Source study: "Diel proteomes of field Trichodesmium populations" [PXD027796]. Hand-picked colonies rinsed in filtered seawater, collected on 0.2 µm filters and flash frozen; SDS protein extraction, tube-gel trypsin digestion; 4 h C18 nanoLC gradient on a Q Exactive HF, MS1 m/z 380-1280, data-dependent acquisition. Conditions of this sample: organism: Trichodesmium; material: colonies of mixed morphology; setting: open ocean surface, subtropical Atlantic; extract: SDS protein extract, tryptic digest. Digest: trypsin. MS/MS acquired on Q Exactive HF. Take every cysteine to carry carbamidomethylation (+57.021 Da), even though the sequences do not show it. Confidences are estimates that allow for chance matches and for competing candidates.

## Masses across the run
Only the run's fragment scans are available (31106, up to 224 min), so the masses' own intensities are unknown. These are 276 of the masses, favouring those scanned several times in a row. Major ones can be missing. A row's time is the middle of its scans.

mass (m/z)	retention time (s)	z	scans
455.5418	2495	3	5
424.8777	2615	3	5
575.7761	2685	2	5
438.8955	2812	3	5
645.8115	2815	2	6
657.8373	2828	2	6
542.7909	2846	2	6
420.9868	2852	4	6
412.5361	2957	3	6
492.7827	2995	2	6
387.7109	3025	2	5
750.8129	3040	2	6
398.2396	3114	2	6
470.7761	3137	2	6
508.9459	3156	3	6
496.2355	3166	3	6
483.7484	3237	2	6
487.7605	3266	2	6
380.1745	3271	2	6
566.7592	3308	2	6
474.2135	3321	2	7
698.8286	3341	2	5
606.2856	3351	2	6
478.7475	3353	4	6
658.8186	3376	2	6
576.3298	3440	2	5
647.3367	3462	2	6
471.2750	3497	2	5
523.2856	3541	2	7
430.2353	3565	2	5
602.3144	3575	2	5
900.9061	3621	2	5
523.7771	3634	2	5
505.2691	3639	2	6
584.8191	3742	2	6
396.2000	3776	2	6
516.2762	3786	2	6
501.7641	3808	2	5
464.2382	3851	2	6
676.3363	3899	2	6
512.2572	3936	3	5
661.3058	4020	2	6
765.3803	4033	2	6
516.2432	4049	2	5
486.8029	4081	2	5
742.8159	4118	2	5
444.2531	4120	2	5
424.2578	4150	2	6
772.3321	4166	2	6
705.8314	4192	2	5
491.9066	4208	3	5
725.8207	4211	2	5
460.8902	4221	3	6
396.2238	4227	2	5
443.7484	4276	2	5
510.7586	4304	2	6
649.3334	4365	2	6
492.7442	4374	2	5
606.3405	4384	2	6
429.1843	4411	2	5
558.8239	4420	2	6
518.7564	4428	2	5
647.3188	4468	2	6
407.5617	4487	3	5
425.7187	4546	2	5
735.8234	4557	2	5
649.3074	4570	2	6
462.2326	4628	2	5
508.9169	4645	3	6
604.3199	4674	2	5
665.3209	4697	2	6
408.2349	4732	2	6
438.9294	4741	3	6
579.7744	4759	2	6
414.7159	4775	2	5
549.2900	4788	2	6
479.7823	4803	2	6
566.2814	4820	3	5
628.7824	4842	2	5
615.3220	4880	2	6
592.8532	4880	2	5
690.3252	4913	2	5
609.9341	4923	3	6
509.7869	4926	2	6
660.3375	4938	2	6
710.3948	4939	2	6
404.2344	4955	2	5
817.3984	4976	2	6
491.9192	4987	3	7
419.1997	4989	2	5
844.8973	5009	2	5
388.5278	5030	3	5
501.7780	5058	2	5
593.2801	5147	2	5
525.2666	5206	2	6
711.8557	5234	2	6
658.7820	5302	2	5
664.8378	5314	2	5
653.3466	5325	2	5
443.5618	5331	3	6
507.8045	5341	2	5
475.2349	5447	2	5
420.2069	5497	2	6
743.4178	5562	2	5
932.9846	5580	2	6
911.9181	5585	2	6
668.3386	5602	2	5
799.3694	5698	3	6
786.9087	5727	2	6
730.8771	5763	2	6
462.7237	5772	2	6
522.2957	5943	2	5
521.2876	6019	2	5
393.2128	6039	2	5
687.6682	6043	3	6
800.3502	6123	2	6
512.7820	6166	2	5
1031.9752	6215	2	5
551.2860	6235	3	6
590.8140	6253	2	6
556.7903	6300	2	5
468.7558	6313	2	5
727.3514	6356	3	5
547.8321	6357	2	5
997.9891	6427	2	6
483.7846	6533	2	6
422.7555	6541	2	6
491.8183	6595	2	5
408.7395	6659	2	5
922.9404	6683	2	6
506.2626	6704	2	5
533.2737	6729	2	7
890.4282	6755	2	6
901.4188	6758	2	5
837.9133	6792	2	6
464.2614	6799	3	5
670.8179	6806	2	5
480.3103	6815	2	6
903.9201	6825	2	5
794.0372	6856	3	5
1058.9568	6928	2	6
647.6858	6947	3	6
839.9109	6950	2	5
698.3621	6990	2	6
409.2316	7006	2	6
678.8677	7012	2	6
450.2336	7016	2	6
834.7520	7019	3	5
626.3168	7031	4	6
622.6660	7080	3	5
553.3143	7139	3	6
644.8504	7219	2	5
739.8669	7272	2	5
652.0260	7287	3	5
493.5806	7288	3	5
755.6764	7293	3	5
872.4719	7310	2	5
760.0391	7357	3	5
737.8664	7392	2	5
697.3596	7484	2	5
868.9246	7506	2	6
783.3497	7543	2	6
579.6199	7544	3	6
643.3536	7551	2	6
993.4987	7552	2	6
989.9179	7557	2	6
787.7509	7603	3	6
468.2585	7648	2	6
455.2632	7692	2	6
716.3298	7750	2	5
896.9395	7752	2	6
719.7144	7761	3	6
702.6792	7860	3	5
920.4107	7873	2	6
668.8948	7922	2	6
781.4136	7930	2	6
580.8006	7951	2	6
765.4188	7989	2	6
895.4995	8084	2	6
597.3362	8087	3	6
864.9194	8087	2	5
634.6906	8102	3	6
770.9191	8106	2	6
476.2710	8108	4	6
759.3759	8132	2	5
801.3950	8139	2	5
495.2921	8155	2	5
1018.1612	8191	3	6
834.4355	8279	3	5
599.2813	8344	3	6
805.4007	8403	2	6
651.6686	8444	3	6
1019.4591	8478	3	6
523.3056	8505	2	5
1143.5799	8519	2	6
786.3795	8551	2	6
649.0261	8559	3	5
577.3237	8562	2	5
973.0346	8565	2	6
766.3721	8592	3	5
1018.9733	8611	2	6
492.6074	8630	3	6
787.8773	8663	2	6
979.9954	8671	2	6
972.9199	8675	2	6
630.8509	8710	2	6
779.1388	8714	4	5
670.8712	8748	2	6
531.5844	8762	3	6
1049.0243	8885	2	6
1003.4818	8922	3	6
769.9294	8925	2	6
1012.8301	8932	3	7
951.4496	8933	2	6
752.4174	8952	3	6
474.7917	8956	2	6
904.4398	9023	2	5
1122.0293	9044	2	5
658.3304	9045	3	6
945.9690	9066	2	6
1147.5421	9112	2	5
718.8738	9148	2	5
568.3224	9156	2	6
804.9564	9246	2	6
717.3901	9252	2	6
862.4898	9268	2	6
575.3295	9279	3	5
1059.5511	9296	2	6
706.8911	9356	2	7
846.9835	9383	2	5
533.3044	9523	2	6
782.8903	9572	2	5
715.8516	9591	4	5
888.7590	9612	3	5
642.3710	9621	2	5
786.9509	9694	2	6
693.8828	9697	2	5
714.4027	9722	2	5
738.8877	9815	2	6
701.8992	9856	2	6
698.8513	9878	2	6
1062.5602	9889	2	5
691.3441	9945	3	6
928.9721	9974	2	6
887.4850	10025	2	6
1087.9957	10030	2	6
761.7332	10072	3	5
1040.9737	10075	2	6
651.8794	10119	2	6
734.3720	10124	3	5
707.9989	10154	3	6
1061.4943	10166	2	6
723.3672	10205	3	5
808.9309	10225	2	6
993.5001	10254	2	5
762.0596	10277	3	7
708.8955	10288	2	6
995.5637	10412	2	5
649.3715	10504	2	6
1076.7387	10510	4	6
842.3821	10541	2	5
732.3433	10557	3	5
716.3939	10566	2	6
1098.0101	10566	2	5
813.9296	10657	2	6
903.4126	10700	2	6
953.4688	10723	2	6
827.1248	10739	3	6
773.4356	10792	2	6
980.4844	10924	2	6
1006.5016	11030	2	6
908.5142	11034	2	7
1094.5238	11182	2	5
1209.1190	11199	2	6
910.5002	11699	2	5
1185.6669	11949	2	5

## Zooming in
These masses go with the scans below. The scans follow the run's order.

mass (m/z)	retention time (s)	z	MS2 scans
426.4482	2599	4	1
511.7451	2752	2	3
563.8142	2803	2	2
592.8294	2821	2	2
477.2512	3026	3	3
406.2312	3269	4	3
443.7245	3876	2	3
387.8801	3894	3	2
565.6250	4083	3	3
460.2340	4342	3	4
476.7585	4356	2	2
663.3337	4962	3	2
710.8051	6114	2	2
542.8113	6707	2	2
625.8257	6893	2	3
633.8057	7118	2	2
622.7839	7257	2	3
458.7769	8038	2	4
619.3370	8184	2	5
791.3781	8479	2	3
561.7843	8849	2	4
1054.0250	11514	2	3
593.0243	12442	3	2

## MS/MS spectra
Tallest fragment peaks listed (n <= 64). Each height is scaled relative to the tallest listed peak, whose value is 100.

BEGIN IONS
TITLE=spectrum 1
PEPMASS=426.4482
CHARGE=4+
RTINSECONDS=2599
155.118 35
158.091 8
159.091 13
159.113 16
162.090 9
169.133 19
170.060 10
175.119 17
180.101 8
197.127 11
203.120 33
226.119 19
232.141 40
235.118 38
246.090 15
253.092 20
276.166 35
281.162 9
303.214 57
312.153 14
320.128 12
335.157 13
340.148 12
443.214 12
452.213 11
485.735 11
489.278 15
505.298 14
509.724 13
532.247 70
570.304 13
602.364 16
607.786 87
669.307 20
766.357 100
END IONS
Assignments:
ion	m/z
y1	175.119
y2	232.141
y6	532.247
y7	669.307
y7 2+	335.157
y8	766.357
y9 2+	452.213
y10 2+	509.724
y12 2+	607.786
y1-NH3	158.091
b3-H2O	226.119
int. PV-CO	169.133
int. PV	197.127
int. HP	235.118
int. MN	246.090
int. DH	253.092
int. PVD	312.153
Ranked matches: {"GSVMNPVDHPHGGGEGR": 0.99}

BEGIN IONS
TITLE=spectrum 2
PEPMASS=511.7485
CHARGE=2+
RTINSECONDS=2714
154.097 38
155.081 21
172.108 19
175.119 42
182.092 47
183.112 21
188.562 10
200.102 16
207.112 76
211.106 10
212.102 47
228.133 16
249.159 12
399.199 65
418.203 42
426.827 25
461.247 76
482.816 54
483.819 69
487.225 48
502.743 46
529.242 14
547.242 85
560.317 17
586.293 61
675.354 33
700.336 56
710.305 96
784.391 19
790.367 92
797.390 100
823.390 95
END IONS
Assignments: no ion series assigned
Ranked matches: no confident match

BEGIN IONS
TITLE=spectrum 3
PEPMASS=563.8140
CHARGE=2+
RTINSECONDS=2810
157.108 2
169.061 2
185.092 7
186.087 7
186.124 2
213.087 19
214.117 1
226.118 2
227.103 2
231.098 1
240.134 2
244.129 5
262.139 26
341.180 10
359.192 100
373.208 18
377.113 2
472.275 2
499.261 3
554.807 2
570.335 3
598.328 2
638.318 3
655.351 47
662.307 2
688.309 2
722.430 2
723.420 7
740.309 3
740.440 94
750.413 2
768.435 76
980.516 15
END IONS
Assignments:
ion	m/z
y2	262.139
y3	359.192
y4	472.275
b5	499.261
b6	598.328
b7	655.351
b8	768.435
b10	980.516
y2-H2O	244.129
y3-H2O	341.180
b7-NH3	638.318
a6	570.335
a8	740.440
precursor-H2O 2+	554.807
int. PS	185.092
int. PD	213.087
Ranked matches: {"RPSSAVGIPDK": 0.99}

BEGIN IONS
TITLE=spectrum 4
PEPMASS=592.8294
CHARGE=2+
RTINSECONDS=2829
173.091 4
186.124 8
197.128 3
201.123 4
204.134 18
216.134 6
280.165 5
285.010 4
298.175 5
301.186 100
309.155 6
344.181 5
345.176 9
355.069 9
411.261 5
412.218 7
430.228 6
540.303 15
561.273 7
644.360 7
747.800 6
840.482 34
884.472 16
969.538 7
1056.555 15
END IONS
Assignments:
ion	m/z
y2	204.134
y3	301.186
y4	430.228
y6	644.360
y8	840.482
y10	1056.555
b2	216.134
b3	345.176
b8	884.472
y2-H2O	186.124
y4-H2O	412.218
int. PV	197.128
int. VT	201.123
int. PVT-H2O	280.165
int. PVT	298.175
int. TLE	344.181
int. PVTL	411.261
int. PVTLE	540.303
Ranked matches: {"KSEPVTLEPGK": 0.99}

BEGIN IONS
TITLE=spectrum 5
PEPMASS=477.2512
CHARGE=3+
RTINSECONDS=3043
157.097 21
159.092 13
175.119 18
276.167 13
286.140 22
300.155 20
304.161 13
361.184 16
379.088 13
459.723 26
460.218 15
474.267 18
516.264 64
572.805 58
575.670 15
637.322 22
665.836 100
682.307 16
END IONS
Assignments:
ion	m/z
y1	175.119
y2	304.161
y8 2+	459.723
y9 2+	516.264
y10 2+	572.805
y11 2+	637.322
y12 2+	665.836
b2	157.097
b3	286.140
int. GEI	300.155
Ranked matches: {"VGEIIGGSQREER": 0.85, "VGELIGGSQREER": 0.10}
Leucine and isoleucine cannot be told apart here.

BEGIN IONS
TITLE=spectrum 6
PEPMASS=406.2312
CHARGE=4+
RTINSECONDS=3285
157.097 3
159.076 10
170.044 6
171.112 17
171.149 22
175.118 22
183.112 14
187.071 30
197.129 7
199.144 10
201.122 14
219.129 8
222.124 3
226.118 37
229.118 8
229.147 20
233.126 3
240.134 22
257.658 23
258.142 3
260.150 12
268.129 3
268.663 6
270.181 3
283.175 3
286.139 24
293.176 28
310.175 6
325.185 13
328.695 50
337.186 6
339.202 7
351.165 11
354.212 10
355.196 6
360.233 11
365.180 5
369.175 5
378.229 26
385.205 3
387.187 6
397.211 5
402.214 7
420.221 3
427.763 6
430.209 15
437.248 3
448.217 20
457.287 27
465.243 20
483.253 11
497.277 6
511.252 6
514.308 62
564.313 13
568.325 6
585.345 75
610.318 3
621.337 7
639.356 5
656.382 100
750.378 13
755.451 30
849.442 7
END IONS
Assignments: no ion series assigned
Ranked matches: no peptide assigned

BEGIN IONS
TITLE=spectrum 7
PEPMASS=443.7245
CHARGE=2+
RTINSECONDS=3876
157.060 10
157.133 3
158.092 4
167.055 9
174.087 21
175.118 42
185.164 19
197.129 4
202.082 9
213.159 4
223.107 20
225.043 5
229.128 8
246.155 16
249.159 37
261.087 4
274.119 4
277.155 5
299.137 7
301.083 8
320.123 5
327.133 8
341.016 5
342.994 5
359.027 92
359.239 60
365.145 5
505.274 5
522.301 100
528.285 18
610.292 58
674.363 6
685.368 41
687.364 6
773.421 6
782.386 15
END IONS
Assignments:
ion	m/z
y1	175.118
y2	246.155
y3	359.239
y4	522.301
y5	685.368
b2	202.082
b3	365.145
y1-NH3	158.092
y2-NH3	229.128
y4-NH3	505.274
a2	174.087
int. YL-CO	249.159
int. YL	277.155
int. YY-CO	299.137
int. YY	327.133
Ranked matches: {"NSYYLAR": 0.99}

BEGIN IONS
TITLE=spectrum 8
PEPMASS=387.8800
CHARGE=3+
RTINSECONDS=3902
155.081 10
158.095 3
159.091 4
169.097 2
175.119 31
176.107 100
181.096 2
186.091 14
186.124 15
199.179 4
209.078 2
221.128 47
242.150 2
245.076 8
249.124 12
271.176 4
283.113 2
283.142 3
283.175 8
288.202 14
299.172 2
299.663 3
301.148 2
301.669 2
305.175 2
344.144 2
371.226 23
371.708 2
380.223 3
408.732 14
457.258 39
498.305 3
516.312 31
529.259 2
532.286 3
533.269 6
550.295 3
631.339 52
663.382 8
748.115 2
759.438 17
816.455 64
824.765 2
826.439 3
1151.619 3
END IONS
Assignments:
ion	m/z
y1	175.119
y2	288.202
y4	516.312
y5	631.339
y6	759.438
y6 2+	380.223
y7	816.455
y7 2+	408.732
y8 2+	457.258
y8 3+	305.175
b2	249.124
y1-NH3	158.095
y2-NH3	271.176
y4-H2O	498.305
y6-NH3 2+	371.708
a2	221.128
int. PG	155.081
int. GK	186.124
int. DE	245.076
int. PGK	283.175
int. GKD	301.148
int. DEV	344.144
Ranked matches: {"FTPGKDEVIR": 0.99}

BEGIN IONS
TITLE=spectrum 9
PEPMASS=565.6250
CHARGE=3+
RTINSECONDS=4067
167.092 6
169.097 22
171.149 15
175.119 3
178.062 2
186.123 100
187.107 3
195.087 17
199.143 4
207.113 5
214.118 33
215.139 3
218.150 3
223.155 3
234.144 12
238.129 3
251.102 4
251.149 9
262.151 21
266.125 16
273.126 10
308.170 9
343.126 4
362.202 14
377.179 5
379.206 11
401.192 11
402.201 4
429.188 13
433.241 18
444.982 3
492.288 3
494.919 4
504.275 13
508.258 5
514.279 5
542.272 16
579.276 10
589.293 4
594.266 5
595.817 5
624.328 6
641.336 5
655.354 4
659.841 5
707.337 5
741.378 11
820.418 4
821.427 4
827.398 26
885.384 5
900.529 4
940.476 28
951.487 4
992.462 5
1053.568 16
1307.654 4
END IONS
Assignments: no ion series assigned
Ranked matches: unassigned

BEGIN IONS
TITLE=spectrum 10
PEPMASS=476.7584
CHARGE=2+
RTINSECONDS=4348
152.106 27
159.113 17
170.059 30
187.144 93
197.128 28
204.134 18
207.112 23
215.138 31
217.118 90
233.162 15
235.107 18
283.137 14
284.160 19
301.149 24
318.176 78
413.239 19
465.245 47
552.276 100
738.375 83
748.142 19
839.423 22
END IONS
Assignments:
ion	m/z
y2	204.134
y3	318.176
y4	465.245
y5	552.276
y7	738.375
y8	839.423
b2	215.138
y3-NH3	301.149
b2-H2O	197.128
b3-H2O	284.160
a2	187.144
int. SF-CO	207.112
int. SF	235.107
Ranked matches: {"LTSVSFNGK": 0.99}

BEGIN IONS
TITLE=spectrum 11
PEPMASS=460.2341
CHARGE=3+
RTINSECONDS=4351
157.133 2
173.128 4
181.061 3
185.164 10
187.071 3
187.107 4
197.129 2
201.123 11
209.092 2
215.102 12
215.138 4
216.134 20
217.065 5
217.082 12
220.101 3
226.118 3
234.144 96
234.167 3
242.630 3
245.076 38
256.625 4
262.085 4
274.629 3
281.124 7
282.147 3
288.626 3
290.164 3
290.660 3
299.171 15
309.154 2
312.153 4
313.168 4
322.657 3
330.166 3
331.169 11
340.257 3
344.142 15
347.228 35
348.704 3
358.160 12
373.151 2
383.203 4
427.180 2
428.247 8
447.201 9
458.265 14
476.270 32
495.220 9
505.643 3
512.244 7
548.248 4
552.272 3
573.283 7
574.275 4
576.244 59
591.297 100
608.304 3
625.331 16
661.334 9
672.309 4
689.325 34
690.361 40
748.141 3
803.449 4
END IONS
Assignments:
ion	m/z
y2	234.144
y3	347.228
y4	476.270
y5	591.297
y6	690.361
y7	803.449
b2	262.085
b4	447.201
b5	576.244
b5 2+	288.626
b6	689.325
b10 2+	573.283
y2-H2O	216.134
y5-NH3	574.275
b3-NH3	373.151
b4-CH4SO	383.203
b5-CH4SO	512.244
b6-CH4SO	625.331
a5	548.248
a6	661.334
int. IS-CO	173.128
int. GE	187.071
int. VD-CO	187.107
int. IS	201.123
int. VD	215.102
int. DE-CO	217.082
int. DE	245.076
int. EIS-H2O	312.153
int. EIS	330.166
int. VDE	344.142
int. DEI	358.160
int. KGEL	428.247
Ranked matches: {"M[Oxidation]NKGELVDEISK": 0.99}

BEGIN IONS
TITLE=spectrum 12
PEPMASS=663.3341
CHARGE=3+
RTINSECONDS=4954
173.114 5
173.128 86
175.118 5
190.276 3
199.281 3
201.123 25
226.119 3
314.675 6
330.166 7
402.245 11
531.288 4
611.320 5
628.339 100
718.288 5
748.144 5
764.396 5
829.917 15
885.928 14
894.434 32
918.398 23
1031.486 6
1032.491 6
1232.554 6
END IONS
Assignments:
ion	m/z
y1	175.118
y3	402.245
y4	531.288
y5	628.339
y5 2+	314.675
y13 2+	764.396
y14 2+	829.917
y15 2+	894.434
b2	201.123
b3	330.166
b8	918.398
b9	1031.486
b11	1232.554
y5-NH3	611.320
y15-NH3 2+	885.928
a2	173.128
b9 isotope	1032.491
Ranked matches: {"SIEMGREDLSNKPENIR": 0.99}

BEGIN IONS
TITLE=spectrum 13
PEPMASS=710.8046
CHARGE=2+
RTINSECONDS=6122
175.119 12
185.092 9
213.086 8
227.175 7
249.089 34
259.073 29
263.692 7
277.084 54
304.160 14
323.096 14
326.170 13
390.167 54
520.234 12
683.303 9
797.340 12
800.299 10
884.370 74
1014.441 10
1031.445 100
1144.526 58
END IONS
Assignments:
ion	m/z
y1	175.119
y2	304.160
y4	520.234
y5	683.303
y6	797.340
y7	884.370
y8	1031.445
y9	1144.526
b2	277.084
b3	390.167
b2-CH4SO	213.086
b2-H2O	259.073
b3-CH4SO	326.170
a2	249.089
Ranked matches: {"M[Oxidation]ELFSNYSEER": 0.99}

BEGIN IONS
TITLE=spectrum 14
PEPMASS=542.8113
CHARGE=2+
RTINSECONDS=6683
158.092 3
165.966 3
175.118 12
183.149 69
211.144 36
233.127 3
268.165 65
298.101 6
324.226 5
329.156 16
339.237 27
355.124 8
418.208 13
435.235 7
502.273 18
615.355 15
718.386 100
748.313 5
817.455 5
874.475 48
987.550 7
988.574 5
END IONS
Assignments:
ion	m/z
y1	175.118
y3	435.235
y6	718.386
y7	817.455
y8	874.475
b2	211.144
b3	268.165
y1-NH3	158.092
y3-NH3	418.208
a2	183.149
Ranked matches: {"PIGVPSVPYR": 0.99}

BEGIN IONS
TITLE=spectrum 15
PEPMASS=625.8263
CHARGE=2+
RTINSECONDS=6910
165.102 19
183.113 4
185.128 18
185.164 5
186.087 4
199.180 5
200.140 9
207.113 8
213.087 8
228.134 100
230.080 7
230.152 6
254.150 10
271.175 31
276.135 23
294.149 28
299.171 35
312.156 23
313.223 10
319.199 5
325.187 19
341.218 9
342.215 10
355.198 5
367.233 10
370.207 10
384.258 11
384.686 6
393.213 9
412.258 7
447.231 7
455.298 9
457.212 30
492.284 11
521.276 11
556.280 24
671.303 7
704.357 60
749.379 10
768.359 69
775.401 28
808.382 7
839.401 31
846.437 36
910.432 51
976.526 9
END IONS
Assignments:
ion	m/z
y2	294.149
y3	457.212
y4	556.280
y5	671.303
y6	768.359
y6 2+	384.686
y7	839.401
y8	910.432
b3	228.134
b4	341.218
b5	412.258
y2-CH4SO	230.152
y3-CH4SO	393.213
y4-CH4SO	492.284
y6-CH4SO	704.357
y7-CH4SO	775.401
y8-CH4SO	846.437
a3	200.140
a4	313.223
a5	384.258
int. LA	185.128
int. PD	213.087
int. PDV	312.156
Ranked matches: {"GGLLAAPDVYM[Oxidation]K": 0.99}

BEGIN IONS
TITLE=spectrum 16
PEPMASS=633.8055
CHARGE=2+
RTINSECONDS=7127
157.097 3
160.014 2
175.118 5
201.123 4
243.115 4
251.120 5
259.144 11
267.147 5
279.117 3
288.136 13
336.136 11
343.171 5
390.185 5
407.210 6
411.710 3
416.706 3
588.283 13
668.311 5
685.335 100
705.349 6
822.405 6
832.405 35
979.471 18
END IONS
Assignments:
ion	m/z
y1	175.118
y5	588.283
y6	685.335
y6 2+	343.171
y7	832.405
y7 2+	416.706
y8	979.471
b2	157.097
b3	288.136
y6-NH3	668.311
int. MF-CO	251.120
int. MF	279.117
int. GMF	336.136
Ranked matches: {"VGMFFPNQNGR": 0.99}

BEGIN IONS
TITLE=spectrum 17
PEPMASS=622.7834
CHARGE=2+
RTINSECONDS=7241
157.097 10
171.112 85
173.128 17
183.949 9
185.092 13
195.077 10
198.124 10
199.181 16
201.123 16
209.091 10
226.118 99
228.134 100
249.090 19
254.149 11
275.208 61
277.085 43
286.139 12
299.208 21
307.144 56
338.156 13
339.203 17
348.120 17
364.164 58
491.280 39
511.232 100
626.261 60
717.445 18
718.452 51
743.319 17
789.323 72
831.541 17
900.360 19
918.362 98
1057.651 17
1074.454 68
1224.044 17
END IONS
Assignments:
ion	m/z
y2	307.144
y3	364.164
y4	511.232
y5	626.261
y6	789.323
y7	918.362
y9	1074.454
b2	171.112
b3	228.134
y7-H2O	900.360
int. GV	157.097
int. GVE	286.139
Ranked matches: {"GLGVEYDFGCK": 0.99}

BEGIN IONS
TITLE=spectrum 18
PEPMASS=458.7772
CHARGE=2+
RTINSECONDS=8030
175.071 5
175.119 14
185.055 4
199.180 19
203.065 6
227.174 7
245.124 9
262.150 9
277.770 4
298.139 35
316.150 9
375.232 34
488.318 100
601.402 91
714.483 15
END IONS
Assignments:
ion	m/z
y1	175.119
y2	262.150
y3	375.232
y4	488.318
y5	601.402
y6	714.483
b2	203.065
b3	316.150
y2-NH3	245.124
b2-H2O	185.055
b3-H2O	298.139
a2	175.071
int. LL-CO	199.180
int. LL	227.174
Ranked matches: {"DSLLLLSR": 0.99}

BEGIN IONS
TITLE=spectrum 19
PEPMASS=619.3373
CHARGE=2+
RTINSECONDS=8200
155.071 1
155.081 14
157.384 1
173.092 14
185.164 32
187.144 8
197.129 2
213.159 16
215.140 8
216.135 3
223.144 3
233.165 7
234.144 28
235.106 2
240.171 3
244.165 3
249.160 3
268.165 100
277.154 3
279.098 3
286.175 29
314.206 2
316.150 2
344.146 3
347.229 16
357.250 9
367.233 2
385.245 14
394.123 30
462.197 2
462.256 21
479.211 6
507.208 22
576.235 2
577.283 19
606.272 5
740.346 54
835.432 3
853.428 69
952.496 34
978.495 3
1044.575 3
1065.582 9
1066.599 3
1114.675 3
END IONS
Assignments:
ion	m/z
y2	234.144
y3	347.229
y4	462.256
y5	577.283
y6	740.346
y7	853.428
y8	952.496
y9	1065.582
b2	173.092
b3	286.175
b4	385.245
y2-H2O	216.135
b2-H2O	155.081
b3-H2O	268.165
b4-H2O	367.233
a4	357.250
int. LV-CO	185.164
int. TL-CO	187.144
int. TL-H2O	197.129
int. LV	213.159
int. TL	215.140
int. IY-CO	249.160
int. IY	277.154
int. YD	279.098
int. TLV	314.206
int. DLS	316.150
int. DDL	344.146
int. YDD	394.123
int. IYDD	507.208
Ranked matches: {"ATLVIYDDLSK": 0.99}

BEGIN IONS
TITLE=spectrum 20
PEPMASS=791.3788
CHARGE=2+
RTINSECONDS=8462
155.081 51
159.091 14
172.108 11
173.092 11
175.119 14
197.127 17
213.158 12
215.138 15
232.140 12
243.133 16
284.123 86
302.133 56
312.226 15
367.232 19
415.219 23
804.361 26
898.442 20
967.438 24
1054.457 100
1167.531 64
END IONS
Assignments:
ion	m/z
y1	175.119
y2	232.140
y6	804.361
y7	967.438
y8	1054.457
y9	1167.531
b2	173.092
b3	302.133
b4	415.219
b2-H2O	155.081
b3-H2O	284.123
int. EI-CO	215.138
int. EI	243.133
immonium W	159.091
Ranked matches: {"ATEIISYWQEEGR": 0.99}

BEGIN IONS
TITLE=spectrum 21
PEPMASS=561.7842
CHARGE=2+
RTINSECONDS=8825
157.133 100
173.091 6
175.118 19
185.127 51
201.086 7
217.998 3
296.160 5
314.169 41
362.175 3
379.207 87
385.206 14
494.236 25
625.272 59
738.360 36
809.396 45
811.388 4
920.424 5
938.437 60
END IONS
Assignments:
ion	m/z
y1	175.118
y3	379.207
y4	494.236
y5	625.272
y6	738.360
y7	809.396
y8	938.437
b2	185.127
b3	314.169
b4	385.206
y8-H2O	920.424
b3-H2O	296.160
a2	157.133
int. EA-CO	173.091
int. EA	201.086
Ranked matches: {"AIEAIMDGFR": 0.99}

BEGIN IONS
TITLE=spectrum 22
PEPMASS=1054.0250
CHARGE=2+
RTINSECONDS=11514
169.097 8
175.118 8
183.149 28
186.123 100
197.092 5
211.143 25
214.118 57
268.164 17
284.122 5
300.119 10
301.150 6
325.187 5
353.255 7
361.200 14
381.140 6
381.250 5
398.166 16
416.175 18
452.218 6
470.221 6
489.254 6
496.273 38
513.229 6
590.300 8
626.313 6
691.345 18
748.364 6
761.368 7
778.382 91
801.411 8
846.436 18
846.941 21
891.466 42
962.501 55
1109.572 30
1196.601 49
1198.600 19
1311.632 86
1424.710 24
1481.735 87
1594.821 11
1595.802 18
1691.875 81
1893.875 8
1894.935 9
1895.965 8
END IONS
Assignments: no ion series assigned
Ranked matches: no reliable match

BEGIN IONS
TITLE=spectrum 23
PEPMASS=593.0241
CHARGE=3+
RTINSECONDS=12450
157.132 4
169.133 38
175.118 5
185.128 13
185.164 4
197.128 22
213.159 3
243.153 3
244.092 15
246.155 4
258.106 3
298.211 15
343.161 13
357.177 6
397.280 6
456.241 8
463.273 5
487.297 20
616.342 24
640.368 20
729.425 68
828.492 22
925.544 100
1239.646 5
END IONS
Assignments:
ion	m/z
y1	175.118
y2	246.155
y5	616.342
y6	729.425
y7	828.492
y8	925.544
y8 2+	463.273
b2	185.128
b3	298.211
b4	397.280
b6	640.368
a2	157.132
int. VP-CO	169.133
int. LV-CO	185.164
int. VP	197.128
int. LV	213.159
int. QD	244.092
int. VQD	343.161
int. QDL	357.177
int. LVQD	456.241
Ranked matches: {"IALVQDLVPVLE[Methyl]QVAR": 0.25, "other": 0.75}

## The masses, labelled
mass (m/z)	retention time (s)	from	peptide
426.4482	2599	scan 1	GSVMNPVDHPHGGGEGR
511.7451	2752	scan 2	unknown
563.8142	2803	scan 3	RPSSAVGIPDK
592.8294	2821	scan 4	KSEPVTLEPGK
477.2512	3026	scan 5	VGEIIGGSQREER
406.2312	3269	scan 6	unknown
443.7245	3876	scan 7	NSYYLAR
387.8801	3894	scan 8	FTPGKDEVIR
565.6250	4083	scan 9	unknown
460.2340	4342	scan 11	M[Oxidation]NKGELVDEISK
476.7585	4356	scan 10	LTSVSFNGK
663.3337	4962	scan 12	SIEMGREDLSNKPENIR
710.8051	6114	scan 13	M[Oxidation]ELFSNYSEER
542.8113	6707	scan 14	PIGVPSVPYR
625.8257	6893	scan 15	GGLLAAPDVYM[Oxidation]K
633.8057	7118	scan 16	VGMFFPNQNGR
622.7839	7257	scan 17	GLGVEYDFGCK
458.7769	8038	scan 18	DSLLLLSR
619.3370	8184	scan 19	ATLVIYDDLSK
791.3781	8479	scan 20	ATEIISYWQEEGR
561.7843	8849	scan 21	AIEAIMDGFR
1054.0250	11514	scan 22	unknown
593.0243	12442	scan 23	IALVQDLVPVLE[Methyl]QVAR (only a guess)